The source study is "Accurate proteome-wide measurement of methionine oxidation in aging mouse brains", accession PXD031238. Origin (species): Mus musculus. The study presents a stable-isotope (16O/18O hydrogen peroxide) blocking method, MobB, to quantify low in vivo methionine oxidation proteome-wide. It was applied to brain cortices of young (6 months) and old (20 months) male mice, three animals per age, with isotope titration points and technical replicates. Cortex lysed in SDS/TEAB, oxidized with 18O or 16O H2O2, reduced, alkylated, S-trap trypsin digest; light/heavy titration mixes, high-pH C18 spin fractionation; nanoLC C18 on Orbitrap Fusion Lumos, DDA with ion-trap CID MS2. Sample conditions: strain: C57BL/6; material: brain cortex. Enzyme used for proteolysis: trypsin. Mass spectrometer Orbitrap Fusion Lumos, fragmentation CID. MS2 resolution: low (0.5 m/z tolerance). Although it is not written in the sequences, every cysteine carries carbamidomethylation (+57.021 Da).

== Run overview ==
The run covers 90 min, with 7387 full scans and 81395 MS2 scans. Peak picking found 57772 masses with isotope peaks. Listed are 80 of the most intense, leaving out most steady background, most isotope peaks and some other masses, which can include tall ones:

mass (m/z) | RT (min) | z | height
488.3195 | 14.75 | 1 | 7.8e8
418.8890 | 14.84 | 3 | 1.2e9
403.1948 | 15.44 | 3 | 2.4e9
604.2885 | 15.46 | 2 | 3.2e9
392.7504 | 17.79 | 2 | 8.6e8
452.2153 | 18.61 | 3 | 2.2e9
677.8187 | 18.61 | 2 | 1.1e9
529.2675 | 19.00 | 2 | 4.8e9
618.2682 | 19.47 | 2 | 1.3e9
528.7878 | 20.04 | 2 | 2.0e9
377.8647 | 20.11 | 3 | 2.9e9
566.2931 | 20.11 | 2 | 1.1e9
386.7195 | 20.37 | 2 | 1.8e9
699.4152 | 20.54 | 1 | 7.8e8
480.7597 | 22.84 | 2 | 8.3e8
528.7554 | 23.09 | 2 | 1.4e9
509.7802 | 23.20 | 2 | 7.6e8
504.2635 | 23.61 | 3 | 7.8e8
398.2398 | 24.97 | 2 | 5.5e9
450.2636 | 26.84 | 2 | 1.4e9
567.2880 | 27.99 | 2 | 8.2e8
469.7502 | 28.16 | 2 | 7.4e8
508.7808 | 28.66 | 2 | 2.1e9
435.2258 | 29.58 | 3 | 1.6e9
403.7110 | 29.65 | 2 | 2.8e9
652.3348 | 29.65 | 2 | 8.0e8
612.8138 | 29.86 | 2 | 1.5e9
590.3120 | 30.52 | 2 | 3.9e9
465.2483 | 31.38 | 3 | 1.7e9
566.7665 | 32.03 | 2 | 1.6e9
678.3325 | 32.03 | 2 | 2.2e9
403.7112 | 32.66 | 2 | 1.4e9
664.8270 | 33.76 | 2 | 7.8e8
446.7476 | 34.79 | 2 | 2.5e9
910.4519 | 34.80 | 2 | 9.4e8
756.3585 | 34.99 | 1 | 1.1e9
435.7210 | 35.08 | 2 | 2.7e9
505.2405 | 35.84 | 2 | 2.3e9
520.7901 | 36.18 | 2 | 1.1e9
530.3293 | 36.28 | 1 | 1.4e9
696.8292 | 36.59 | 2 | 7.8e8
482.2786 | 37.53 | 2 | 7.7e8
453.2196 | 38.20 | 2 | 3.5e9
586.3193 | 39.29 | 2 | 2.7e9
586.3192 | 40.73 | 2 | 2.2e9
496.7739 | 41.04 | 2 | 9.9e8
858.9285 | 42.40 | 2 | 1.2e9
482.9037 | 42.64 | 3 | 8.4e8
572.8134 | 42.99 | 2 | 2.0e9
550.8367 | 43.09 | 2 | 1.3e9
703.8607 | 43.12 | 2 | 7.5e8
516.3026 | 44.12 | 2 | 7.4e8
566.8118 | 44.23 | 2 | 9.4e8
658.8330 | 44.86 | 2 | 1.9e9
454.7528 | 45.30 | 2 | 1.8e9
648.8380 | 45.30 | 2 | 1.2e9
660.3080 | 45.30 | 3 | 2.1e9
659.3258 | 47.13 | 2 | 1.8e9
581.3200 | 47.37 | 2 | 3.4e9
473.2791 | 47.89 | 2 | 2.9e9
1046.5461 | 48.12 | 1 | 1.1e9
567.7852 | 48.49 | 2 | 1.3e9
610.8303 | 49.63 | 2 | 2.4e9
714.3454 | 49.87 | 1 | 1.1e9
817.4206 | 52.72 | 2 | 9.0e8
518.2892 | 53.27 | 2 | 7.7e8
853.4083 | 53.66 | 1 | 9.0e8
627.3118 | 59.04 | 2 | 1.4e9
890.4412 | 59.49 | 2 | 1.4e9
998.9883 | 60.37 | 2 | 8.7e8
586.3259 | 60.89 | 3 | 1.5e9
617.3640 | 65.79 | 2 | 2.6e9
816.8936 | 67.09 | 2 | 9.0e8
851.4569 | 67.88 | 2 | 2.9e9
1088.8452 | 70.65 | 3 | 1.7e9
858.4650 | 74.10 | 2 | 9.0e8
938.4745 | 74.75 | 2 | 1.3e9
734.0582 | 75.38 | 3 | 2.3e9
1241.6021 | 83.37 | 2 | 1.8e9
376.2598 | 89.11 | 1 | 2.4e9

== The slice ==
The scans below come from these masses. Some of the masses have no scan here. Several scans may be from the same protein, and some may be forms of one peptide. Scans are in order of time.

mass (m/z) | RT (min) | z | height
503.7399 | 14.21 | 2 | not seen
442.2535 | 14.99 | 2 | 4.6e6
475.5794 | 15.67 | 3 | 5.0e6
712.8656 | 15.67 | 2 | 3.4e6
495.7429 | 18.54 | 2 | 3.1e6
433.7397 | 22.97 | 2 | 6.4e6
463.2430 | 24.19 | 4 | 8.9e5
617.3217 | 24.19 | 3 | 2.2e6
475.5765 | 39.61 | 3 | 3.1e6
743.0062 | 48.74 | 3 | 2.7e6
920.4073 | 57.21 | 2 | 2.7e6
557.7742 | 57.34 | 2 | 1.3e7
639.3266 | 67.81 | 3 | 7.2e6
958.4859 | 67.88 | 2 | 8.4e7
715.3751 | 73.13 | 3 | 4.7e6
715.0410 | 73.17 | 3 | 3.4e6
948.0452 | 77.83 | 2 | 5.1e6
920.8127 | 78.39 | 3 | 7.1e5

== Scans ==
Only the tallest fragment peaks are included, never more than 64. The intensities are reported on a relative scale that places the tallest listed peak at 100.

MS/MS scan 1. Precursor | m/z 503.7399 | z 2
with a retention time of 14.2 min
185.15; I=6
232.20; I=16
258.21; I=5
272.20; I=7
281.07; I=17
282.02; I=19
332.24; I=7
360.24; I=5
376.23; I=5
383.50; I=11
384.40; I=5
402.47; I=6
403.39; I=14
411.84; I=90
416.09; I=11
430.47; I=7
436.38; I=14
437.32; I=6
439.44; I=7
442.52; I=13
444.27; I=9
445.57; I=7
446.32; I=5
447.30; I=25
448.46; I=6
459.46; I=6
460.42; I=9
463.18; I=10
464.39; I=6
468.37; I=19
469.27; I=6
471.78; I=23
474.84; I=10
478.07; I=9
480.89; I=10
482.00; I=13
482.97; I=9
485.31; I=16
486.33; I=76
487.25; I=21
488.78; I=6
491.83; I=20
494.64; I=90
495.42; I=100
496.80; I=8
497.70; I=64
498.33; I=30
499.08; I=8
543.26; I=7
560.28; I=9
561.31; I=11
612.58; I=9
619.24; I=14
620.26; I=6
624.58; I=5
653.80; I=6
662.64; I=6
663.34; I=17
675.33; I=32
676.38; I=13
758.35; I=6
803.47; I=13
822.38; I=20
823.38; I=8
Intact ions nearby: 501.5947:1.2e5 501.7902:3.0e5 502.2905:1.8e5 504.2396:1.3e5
ID: ALM(+15.99)NNSQGR
Posterior probability: 99%
Runners-up: -
Protein: Disheveled-associated activator of morphogenesis 2 (Daam2, Q80U19) (or a close relative)
Interpreted peaks: 411.84 (y7++), 494.64 (prec-H2O++), 675.33 (y6), 447.30 (y4), 822.38 (y7), 468.37 (y8++), 232.20 (y2), 676.38 (y6 13C), 561.31 (y5), 560.28 (b5), 823.38 (y7 13C), 332.24 (b3), 758.35 (b7-NH3), 185.15 (b2), 448.46 (y4 13C), 446.32 (b4), 360.24 (y3)

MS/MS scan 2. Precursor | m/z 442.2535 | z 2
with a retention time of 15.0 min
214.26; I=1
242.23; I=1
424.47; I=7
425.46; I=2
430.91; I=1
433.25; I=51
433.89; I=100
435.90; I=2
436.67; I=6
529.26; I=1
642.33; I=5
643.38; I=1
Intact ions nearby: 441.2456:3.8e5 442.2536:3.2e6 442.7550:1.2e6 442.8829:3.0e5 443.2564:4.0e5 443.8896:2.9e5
ID: QIIAHSSK
Posterior probability: 90%
Runners-up: -
Protein: Rab3 GTPase-activating protein catalytic subunit (Rab3gap1, Q80UJ7)
Interpreted peaks: 433.25 (prec-H2O++), 642.33 (y6), 643.38 (y6 13C)

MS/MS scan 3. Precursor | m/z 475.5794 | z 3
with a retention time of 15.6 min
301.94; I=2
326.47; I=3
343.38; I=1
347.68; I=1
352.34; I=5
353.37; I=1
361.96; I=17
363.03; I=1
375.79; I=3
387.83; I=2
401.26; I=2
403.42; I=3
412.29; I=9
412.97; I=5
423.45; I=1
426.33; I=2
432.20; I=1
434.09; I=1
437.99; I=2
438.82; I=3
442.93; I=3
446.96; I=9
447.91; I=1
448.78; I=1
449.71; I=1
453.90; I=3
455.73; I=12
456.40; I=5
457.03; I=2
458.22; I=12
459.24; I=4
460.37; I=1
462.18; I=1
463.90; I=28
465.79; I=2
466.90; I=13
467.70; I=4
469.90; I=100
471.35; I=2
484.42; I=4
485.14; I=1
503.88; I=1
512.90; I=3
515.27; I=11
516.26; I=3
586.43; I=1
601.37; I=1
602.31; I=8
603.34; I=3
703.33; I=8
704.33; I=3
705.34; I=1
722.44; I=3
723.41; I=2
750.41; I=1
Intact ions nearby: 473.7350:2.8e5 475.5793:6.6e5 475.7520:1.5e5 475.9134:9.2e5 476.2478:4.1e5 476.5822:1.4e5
ID: PRPTQAATSGGPER
Posterior probability: 99%
Runners-up: -
Protein: Capping protein inhibiting regulator of actin like (Cracdl, E9Q3M9)
Interpreted peaks: 469.90 (prec-H2O+++), 361.96 (b7++), 458.22 (y4), 455.73 (b9++), 515.27 (y5), 446.96 (b9-H2O++), 412.29 (b8++), 602.31 (y6), 703.33 (y7), 352.34 (y7++), 459.24 (y4 13C), 484.42 (b10++), 722.44 (b7), 516.26 (y5 13C), 704.33 (y7 13C), 512.90 (b11++), 603.34 (y6 13C), 723.41 (b7 13C)

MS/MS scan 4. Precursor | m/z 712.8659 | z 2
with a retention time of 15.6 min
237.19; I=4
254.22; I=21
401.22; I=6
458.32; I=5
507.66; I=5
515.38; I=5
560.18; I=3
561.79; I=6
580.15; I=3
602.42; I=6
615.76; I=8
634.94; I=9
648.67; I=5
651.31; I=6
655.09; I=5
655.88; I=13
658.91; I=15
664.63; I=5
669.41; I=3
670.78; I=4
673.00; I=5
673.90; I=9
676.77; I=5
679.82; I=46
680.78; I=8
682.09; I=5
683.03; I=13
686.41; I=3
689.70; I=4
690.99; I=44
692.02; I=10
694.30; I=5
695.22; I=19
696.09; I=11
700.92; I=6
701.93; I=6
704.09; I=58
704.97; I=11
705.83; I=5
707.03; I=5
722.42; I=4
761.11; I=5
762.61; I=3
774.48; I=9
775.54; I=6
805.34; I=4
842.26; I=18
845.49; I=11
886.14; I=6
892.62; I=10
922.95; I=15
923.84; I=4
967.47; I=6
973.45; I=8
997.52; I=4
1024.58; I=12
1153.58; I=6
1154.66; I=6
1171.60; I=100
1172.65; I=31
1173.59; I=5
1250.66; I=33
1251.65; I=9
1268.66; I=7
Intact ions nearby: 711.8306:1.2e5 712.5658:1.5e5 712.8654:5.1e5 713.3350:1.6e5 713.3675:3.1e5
Same neutral mass as scan 3, in a different charge state and at about the same time. Shared peaks include that scan's b7, y4, y5 and y6.
ID: PRPTQAATSGGPER
Posterior probability: 99%
Runners-up: -
Protein: Capping protein inhibiting regulator of actin like (Cracdl, E9Q3M9)
Interpreted peaks: 1171.60 (y12), 704.09 (prec-H2O++), 1250.66 (b13), 1172.65 (y12 13C), 254.22 (b2), 1024.58 (b11), 845.49 (y9), 892.62 (b9-H2O), 774.48 (y8), 1251.65 (b13 13C), 973.45 (y10), 1153.58 (y12-H2O), 401.22 (y3), 602.42 (y6), 651.31 (b6), 967.47 (b10), 515.38 (y5), 458.32 (y4), 237.19 (b2-NH3), 722.42 (b7), 686.41 (y7-NH3)

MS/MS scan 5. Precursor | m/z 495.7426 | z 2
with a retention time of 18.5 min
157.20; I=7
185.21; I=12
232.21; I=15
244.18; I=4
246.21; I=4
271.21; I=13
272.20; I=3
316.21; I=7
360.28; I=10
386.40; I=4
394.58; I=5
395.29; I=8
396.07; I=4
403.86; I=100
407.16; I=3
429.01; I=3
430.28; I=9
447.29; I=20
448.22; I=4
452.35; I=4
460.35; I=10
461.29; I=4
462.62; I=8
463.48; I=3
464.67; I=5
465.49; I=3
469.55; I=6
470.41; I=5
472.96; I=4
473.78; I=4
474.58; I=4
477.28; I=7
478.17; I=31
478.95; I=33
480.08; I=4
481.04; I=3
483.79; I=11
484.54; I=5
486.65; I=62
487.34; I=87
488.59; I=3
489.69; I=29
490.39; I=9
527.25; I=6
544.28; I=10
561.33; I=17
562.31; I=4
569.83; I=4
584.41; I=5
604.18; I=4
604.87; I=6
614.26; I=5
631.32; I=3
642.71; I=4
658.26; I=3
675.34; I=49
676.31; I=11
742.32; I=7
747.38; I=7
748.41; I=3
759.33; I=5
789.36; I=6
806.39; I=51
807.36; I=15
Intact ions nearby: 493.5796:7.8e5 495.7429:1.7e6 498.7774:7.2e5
Compared with scan 1, the neutral mass is about 15.99 Da lighter. The peaks in common include that scan's b2, y2, y3, y4, y5 and y6. Moved by the same mass, divided by the ion's charge: that scan's b3 to 316.21, b4 to 430.28, b5 to 544.28, y7 to 806.39, y7++ to 403.86.
ID: ALMNNSQGR
Posterior probability: 99%
Runners-up: -
Protein: Disheveled-associated activator of morphogenesis 2 (Daam2, Q80U19) (or a close relative)
Interpreted peaks: 403.86 (y7++), 486.65 (prec-H2O++), 806.39 (y7), 675.34 (y6), 447.29 (y4), 561.33 (y5), 807.36 (y7 13C), 232.21 (y2), 185.21 (b2), 676.31 (y6 13C), 544.28 (b5), 460.35 (y8++), 360.28 (y3), 430.28 (b4), 742.32 (b7-NH3), 316.21 (b3), 527.25 (b5-NH3), 789.36 (y7-NH3), 759.33 (b7), 614.26 (b6-NH3), 448.22 (y4 13C), 562.31 (y5 13C), 631.32 (b6)

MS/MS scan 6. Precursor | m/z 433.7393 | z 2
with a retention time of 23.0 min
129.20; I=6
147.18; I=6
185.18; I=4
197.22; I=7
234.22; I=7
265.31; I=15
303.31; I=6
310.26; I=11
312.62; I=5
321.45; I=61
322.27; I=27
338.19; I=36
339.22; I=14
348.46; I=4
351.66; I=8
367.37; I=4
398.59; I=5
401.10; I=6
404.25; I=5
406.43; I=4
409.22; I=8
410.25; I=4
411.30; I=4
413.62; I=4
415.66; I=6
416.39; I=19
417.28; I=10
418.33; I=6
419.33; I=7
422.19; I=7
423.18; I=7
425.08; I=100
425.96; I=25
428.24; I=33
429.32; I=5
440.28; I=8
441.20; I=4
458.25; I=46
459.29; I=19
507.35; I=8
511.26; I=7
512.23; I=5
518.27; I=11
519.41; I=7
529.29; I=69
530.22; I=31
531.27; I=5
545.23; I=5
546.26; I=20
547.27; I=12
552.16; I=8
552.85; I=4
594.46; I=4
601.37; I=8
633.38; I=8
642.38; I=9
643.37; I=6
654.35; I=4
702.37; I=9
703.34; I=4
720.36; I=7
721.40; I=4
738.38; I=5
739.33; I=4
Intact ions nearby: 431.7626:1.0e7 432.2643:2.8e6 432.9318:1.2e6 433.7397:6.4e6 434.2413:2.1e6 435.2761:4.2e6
ID: (-17.03)-QIIAHSSK
Posterior probability: 99%
Runners-up: -
Protein: Rab3 GTPase-activating protein catalytic subunit (Rab3gap1, Q80UJ7)
Interpreted peaks: 425.08 (prec-H2O++), 529.29 (y5), 458.25 (y4), 338.19 (b3), 530.22 (y5 13C), 546.26 (b5), 459.29 (y4 13C), 265.31 (y5++), 310.26 (a3), 518.27 (a5), 702.37 (b7-H2O), 642.38 (y6), 440.28 (y4-H2O), 633.38 (b6), 409.22 (b4), 197.22 (a2), 720.36 (b7), 511.26 (y5-H2O), 234.22 (y2), 147.18 (y1), 129.20 (y1-H2O), 721.40 (b7 13C)

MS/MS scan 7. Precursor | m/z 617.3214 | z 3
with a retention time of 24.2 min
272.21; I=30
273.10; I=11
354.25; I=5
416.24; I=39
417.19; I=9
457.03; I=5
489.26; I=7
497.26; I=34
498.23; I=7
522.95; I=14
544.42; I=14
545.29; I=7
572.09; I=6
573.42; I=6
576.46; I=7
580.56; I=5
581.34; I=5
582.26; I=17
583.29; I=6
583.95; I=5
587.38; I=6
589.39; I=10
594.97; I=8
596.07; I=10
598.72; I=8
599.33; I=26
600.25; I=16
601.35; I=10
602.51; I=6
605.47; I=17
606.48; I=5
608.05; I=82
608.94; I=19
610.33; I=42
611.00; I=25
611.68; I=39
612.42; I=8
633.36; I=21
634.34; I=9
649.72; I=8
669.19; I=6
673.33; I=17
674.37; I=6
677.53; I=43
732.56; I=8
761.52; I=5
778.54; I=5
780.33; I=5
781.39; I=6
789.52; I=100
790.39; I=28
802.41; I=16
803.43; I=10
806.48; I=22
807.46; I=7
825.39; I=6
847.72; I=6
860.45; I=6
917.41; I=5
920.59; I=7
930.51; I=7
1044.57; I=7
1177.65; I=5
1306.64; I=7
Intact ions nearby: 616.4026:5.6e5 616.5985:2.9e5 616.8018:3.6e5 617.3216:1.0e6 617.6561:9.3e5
ID: RGAPDLPVNQEEKPGSR
Posterior probability: 99%
Runners-up: -
Protein: Capping protein inhibiting regulator of actin like (Cracdl, E9Q3M9)
Interpreted peaks: 677.53 (y12++), 610.33 (b6), 416.24 (y4), 611.68 (prec-H2O+++), 497.26 (b5), 806.48 (b8), 582.26 (a6), 673.33 (y6), 802.41 (y7), 522.95 (y9++ or y14+++), 544.42 (y5), 803.43 (y7 13C), 589.39 (b11++), 417.19 (y4 13C), 498.23 (b5 13C), 1044.57 (y9), 807.46 (b8 13C), 920.59 (b9), 930.51 (y8), 1306.64 (b12), 847.72 (y16++), 674.37 (y6 13C), 1177.65 (b11)

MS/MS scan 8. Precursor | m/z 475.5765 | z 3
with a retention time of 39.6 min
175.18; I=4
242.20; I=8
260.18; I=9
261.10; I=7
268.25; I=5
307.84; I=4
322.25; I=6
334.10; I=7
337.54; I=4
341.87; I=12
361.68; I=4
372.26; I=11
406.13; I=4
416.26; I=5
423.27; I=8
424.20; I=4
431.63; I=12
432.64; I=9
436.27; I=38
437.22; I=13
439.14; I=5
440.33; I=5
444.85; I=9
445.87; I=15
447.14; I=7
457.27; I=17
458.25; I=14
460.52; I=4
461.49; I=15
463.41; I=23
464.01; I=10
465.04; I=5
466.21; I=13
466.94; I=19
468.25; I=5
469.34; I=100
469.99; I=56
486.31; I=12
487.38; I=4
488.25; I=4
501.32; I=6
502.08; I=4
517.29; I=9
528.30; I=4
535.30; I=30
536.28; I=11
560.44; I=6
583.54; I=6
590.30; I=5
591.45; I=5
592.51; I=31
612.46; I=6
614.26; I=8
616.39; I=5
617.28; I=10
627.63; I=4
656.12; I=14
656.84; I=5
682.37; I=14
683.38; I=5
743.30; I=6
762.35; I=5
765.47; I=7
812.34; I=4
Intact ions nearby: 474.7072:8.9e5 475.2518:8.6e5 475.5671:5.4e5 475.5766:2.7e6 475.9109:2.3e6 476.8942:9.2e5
ID: LKEN(+0.98)QEFVNFR
Posterior probability: 95%
Runners-up: -
Protein: Protein NipSnap homolog 2 (Nipsnap2, O55126)
Interpreted peaks: 436.27 (y3), 592.51 (y9++), 535.30 (y4), 445.87 (b7++), 461.49 (y7-H2O++), 682.37 (y5), 437.22 (y3 13C), 341.87 (y5++), 486.31 (b4), 536.28 (y4 13C), 372.26 (b6++), 517.29 (y4-H2O), 614.26 (b5), 242.20 (b2), 322.25 (y2), 743.30 (b6), 683.38 (y5 13C), 468.25 (b4-H2O), 175.18 (y1), 307.84 (b5++), 487.38 (b4 13C)

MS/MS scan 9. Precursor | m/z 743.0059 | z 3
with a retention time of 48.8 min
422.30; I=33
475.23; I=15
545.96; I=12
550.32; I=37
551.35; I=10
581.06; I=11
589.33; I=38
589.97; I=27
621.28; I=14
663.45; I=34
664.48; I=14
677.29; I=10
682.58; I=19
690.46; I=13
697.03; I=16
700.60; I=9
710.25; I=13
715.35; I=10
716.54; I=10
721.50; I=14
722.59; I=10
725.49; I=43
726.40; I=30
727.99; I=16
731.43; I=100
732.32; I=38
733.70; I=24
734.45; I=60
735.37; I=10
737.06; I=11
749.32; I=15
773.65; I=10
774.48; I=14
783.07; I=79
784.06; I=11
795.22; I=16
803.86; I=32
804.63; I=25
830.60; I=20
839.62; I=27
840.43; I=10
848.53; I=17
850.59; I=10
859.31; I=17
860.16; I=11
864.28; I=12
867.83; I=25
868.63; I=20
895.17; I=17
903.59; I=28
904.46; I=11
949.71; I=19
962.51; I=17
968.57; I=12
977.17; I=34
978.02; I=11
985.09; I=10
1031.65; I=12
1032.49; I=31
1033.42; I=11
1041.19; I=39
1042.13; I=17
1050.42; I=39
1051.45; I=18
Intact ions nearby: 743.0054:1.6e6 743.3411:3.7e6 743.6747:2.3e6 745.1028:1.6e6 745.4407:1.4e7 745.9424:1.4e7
ID: EEAYQQDWSQNNALQFQK
Posterior probability: 99%
Runners-up: -
Protein: Glutamate receptor ionotropic, NMDA 2A (Grin2a, P35436)
Interpreted peaks: 783.07 (b13++), 734.45 (y6), 1041.19 (b17++), 1050.42 (b8), 589.33 (y10++), 550.32 (y4), 977.17 (b16++), 663.45 (y5), 422.30 (y3), 803.86 (y13++), 903.59 (b15++), 839.62 (b14++), 949.71 (y15++), 682.58 (y11++), 1051.45 (b8 13C), 962.51 (y8), 848.53 (y7), 749.32 (b6), 475.23 (b4-H2O), 664.48 (y5 13C), 621.28 (b5), 690.46 (b11++), 864.28 (b7), 545.96 (y9++), 735.37 (y6 13C), 985.09 (y16++), 551.35 (y4 13C)

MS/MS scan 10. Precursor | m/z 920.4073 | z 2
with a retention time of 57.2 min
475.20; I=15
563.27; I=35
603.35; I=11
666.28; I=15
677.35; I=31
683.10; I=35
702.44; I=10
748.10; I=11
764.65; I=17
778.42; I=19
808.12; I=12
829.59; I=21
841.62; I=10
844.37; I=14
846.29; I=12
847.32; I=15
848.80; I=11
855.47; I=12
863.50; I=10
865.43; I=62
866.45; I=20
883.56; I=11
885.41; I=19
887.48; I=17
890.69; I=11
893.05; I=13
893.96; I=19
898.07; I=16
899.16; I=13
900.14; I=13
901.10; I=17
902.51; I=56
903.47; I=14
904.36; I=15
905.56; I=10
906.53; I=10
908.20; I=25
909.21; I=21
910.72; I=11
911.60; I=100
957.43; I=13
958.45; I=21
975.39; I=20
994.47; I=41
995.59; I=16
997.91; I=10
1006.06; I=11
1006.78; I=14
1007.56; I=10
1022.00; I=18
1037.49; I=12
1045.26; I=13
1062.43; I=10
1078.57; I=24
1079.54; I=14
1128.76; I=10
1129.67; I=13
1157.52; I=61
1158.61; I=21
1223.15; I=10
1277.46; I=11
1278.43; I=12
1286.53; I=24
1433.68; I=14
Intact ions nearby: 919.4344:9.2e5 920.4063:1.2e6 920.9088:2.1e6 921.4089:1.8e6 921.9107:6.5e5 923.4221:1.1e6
ID: QDYFEYESTNPFTAK
Posterior probability: 99%
Runners-up: -
Protein: Rab11 family-interacting protein 2 (Rab11fip2, G3XA57)
Interpreted peaks: 911.60 (prec-H2O++), 865.43 (y8), 1157.52 (y10), 994.47 (y9), 563.27 (y5), 683.10 (b5), 677.35 (y6), 1286.53 (y11), 1158.61 (y10 13C), 866.45 (y8 13C), 975.39 (b7), 778.42 (y7), 995.59 (y9 13C), 666.28 (b5-NH3), 1433.68 (y12), 957.43 (b7-H2O), 846.29 (b6), 1277.46 (b10), 1062.43 (b8)

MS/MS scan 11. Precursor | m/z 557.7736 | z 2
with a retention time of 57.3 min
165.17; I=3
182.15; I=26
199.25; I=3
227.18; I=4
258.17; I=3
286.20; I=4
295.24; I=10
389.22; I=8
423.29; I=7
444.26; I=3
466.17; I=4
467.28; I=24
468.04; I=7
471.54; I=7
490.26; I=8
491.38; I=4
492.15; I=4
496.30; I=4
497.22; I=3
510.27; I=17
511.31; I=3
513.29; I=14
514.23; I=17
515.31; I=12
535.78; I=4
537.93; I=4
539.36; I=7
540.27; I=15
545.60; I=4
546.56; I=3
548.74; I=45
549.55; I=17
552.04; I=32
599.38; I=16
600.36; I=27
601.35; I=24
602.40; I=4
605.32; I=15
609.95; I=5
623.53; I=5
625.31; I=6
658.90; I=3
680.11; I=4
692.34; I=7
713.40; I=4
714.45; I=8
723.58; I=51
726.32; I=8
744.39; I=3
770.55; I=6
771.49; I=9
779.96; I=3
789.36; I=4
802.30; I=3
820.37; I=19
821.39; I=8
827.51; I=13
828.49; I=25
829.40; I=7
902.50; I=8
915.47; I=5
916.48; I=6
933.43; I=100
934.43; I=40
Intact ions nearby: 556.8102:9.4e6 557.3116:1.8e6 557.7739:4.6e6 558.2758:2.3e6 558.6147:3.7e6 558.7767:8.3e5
ID: FQLTDSQIY
Posterior probability: 99%
Runners-up: -
Protein: Dihydropyrimidinase-related protein 2 (Dpysl2, O08553)
Interpreted peaks: 933.43 (b8), 548.74 (prec-H2O++), 934.43 (b8 13C), 182.15 (y1), 820.37 (b7), 510.27 (y4), 605.32 (b5), 295.24 (y2), 389.22 (b3), 726.32 (y6), 490.26 (b4), 692.34 (b6), 423.29 (y3), 625.31 (y5), 916.48 (b8-NH3), 915.47 (b8-H2O), 492.15 (y4-H2O), 258.17 (b2-H2O), 802.30 (b7-H2O), 511.31 (y4 13C)

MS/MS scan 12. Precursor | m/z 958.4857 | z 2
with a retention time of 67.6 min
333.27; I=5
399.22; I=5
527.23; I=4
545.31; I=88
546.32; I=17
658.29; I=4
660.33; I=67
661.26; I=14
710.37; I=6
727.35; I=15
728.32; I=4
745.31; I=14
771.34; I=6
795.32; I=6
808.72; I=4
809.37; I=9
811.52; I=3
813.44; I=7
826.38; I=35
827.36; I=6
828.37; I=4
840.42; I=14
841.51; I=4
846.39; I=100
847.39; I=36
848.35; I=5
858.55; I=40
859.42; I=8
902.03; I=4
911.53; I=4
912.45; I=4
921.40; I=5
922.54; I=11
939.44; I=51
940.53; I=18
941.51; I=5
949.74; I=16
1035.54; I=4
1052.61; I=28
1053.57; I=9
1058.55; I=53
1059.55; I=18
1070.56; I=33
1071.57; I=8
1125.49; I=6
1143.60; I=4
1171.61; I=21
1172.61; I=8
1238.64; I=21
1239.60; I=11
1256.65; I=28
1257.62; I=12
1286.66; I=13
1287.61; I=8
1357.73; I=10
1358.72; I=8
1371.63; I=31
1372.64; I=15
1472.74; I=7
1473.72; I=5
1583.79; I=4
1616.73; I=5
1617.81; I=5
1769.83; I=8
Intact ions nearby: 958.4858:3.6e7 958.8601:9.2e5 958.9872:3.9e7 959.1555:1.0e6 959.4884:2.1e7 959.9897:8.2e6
ID: ISVGSDADLVIWDPDSVK
Posterior probability: 99%
Runners-up: -
Protein: Dihydropyrimidinase-related protein 2 (Dpysl2, O08553)
Interpreted peaks: 846.39 (y7), 545.31 (y5), 660.33 (y6), 1058.55 (y9), 939.44 (b10-H2O), 858.55 (y16++ or b9), 847.39 (y7 13C), 1070.56 (b11), 1371.63 (b13), 1052.61 (b11-H2O), 1256.65 (b12), 1238.64 (b12-H2O), 1171.61 (y10), 1059.55 (y9 13C), 940.53 (b10-H2O 13C), 546.32 (y5 13C), 949.74 (prec-H2O++), 727.35 (b8-H2O), 1372.64 (b13 13C), 840.42 (b9-H2O), 745.31 (b8), 661.26 (y6 13C), 1286.66 (y11), 1257.62 (b12 13C), 1239.60 (b12-H2O 13C), 1357.73 (y12), 809.37 (y15++), 1053.57 (b11-H2O 13C), 1172.61 (y10 13C), 1071.57 (b11 13C), 1287.61 (y11 13C), 1769.83 (b17), 1358.72 (y12 13C), 1472.74 (y13), 771.34 (y14-H2O++), 333.27 (y3), 1616.73 (y15), 1617.81 (y15 13C), 1473.72 (y13 13C), 527.23 (y5-H2O), 902.03 (y17++), 1583.79 (b15), 841.51 (b9-H2O 13C), 728.32 (b8-H2O 13C)

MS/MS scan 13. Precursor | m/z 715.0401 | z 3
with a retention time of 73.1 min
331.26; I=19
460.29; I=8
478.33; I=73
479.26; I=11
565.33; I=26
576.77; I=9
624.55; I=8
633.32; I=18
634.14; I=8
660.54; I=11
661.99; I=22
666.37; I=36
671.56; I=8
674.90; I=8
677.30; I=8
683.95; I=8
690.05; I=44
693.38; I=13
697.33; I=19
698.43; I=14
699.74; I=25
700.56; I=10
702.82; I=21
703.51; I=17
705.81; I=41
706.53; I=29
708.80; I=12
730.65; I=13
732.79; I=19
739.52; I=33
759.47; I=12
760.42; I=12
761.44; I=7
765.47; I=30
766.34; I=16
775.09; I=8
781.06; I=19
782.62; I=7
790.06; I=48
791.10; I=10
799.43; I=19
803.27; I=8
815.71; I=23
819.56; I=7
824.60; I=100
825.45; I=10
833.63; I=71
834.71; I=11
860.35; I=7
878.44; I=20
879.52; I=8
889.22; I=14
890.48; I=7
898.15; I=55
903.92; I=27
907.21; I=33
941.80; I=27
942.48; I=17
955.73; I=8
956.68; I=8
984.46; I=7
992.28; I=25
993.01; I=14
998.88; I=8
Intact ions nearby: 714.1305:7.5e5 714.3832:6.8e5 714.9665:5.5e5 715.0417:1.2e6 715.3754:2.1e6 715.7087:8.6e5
ID: SRPEFATTDFILVTSFPSK
Posterior probability: 99%
Runners-up: -
Protein: UBX domain-containing protein 2B (Ubxn2b, Q0KL01)
Interpreted peaks: 824.60 (b15-H2O++), 478.33 (y4), 833.63 (b15++), 898.15 (b16-H2O++), 790.06 (b14++), 690.05 (b12++), 666.37 (y6), 907.21 (b16++), 739.52 (b13++), 765.47 (y7), 565.33 (y5), 878.44 (y8), 331.26 (y3), 781.06 (b14-H2O++), 633.32 (b11++), 766.34 (y7 13C), 479.26 (y4 13C), 576.77 (b10++), 955.73 (b17++), 460.29 (y4-H2O), 879.52 (y8 13C), 890.48 (b8)

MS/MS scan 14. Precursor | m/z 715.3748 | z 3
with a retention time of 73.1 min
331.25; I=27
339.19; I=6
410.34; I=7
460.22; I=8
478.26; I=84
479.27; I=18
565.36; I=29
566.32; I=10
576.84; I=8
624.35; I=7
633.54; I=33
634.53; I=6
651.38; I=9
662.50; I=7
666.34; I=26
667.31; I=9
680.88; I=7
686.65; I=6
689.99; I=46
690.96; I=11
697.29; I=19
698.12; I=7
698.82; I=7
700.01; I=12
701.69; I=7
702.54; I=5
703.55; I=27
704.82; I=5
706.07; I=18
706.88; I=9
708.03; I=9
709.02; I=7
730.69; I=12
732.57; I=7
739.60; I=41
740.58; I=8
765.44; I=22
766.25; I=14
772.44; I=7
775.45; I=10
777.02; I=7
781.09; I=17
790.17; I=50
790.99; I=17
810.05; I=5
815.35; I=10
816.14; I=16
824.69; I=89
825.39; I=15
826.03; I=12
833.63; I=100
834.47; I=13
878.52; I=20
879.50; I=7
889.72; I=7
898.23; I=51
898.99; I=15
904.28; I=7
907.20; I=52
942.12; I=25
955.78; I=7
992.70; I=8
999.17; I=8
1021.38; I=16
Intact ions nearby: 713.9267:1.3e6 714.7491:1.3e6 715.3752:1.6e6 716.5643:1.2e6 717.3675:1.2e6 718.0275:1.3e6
ID: SRPEFATTDFILVTSFPSK via the M+1 peak
Posterior probability: 99%
Runners-up: -
Protein: UBX domain-containing protein 2B (Ubxn2b, Q0KL01)
Interpreted peaks: 833.63 (b15++), 478.26 (y4), 907.20 (b16++), 898.23 (b16-H2O++), 790.17 (b14++), 689.99 (b12++), 739.60 (b13++), 633.54 (b11++), 565.36 (y5), 331.25 (y3), 666.34 (y6), 765.44 (y7), 878.52 (y8), 479.27 (y4 13C), 781.09 (b14-H2O++), 766.25 (y7 13C), 566.32 (y5 13C), 667.31 (y6 13C), 576.84 (b10++), 460.22 (y4-H2O), 999.17 (b18++), 772.44 (b7-NH3), 879.50 (y8 13C), 624.35 (b11-H2O++), 680.88 (b12-H2O++)

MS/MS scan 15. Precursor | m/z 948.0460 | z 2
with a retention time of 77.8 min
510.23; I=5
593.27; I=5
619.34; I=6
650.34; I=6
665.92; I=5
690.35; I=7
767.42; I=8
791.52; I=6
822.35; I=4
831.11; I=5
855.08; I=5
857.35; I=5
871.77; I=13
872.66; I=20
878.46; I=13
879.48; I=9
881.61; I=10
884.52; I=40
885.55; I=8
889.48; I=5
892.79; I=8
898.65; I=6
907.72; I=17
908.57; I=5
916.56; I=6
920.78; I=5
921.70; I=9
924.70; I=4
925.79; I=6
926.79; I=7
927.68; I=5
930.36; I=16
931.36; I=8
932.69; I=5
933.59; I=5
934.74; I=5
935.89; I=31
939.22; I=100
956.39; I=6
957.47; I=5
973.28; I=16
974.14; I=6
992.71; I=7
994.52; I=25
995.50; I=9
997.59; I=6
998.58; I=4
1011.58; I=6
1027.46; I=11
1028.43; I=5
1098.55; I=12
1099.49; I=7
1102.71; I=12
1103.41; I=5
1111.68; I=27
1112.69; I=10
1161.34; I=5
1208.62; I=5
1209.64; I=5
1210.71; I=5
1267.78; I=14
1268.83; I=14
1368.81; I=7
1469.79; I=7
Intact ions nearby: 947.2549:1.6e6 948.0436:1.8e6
ID: QPSITTGVNIPIITELAK
Posterior probability: 90%
Runners-up: -
Protein: Calcium-activated potassium channel subunit alpha-1 (Kcnma1, Q08460)
Interpreted peaks: 939.22 (prec-H2O++), 884.52 (y8), 1111.68 (y10), 994.52 (b10-NH3), 1267.78 (y12), 1268.83 (y12 13C), 881.61 (b9-NH3), 1112.69 (y10 13C), 995.50 (b10-NH3 13C), 885.55 (y8 13C), 767.42 (b8-NH3), 1368.81 (y13), 1469.79 (y14), 997.59 (y9), 1011.58 (b10), 898.65 (b9), 510.23 (b5-NH3), 1210.71 (y11), 998.58 (y9 13C)

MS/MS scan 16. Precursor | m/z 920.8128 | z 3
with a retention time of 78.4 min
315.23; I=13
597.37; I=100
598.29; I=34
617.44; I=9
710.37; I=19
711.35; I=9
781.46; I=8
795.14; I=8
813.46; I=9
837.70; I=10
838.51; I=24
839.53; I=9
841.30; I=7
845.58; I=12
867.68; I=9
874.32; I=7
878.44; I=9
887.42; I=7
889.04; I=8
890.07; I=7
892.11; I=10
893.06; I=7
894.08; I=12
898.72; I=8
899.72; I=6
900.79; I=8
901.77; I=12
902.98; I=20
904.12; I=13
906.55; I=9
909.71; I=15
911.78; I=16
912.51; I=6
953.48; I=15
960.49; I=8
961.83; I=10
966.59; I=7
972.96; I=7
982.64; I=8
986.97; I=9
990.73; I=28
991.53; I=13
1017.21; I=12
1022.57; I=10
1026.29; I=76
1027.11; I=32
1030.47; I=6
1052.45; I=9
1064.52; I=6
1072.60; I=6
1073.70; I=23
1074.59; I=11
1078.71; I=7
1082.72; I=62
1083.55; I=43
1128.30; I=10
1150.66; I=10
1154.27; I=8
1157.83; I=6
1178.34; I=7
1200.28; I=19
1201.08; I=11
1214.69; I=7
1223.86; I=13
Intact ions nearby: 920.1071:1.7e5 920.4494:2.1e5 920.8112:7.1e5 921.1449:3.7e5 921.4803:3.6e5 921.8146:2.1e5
ID: FTLPGTPVFSYGDELGLQGALPGQPAK
Posterior probability: 90%
Runners-up: -
Protein: Amino acid transporter heavy chain SLC3A2 (Slc3a2, P10852)
Interpreted peaks: 597.37 (y6), 1026.29 (b20++), 1082.72 (b21++), 598.29 (y6 13C), 990.73 (b19++), 838.51 (y9), 1073.70 (b21-H2O++), 710.37 (y7), 1200.28 (y24++), 1223.86 (b24++), 315.23 (y3), 1017.21 (b20-H2O++), 892.11 (y18-H2O++), 1150.66 (b23-H2O++), 617.44 (b6), 839.53 (y9 13C), 813.46 (b8), 711.35 (y7 13C), 889.04 (b17-H2O++), 960.49 (b9), 781.46 (y8), 841.30 (b16++), 966.59 (y10), 1214.69 (b24-H2O++), 1072.60 (y21++)

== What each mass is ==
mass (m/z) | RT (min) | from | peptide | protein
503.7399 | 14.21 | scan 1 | ALM(+15.99)NNSQGR | Daam2 (or a close relative)
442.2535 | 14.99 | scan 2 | QIIAHSSK | Rab3gap1
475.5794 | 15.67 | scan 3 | PRPTQAATSGGPER | Cracdl
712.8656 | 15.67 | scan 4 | PRPTQAATSGGPER | Cracdl
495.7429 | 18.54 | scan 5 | ALMNNSQGR | Daam2 (or a close relative)
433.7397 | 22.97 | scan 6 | (-17.03)-QIIAHSSK | Rab3gap1
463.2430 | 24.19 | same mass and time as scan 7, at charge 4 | RGAPDLPVNQEEKPGSR | Cracdl
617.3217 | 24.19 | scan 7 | RGAPDLPVNQEEKPGSR | Cracdl
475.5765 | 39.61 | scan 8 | LKEN(+0.98)QEFVNFR | Nipsnap2
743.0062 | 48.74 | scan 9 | EEAYQQDWSQNNALQFQK | Grin2a
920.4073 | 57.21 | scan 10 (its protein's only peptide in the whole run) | QDYFEYESTNPFTAK | Rab11fip2 (rests on one peptide)
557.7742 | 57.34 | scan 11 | FQLTDSQIY | Dpysl2
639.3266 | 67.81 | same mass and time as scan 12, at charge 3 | ISVGSDADLVIWDPDSVK | Dpysl2
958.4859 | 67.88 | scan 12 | ISVGSDADLVIWDPDSVK | Dpysl2
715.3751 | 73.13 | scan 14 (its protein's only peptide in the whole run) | SRPEFATTDFILVTSFPSK via the M+1 peak | Ubxn2b (rests on one peptide)
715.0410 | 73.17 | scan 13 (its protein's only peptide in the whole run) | SRPEFATTDFILVTSFPSK | Ubxn2b (rests on one peptide)
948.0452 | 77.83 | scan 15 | QPSITTGVNIPIITELAK | Kcnma1
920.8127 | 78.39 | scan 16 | FTLPGTPVFSYGDELGLQGALPGQPAK | Slc3a2

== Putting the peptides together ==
- Scans 3, 4 and 7: 2 peptides of Capping protein inhibiting regulator of actin like (Cracdl, E9Q3M9). These scans cover residues 754-767 and 1048-1064 of its 1175 residues.
- Scans 11 and 12: 2 peptides of Dihydropyrimidinase-related protein 2 (Dpysl2, O08553). These scans cover residues 174-182 and 401-418 of its 572 residues.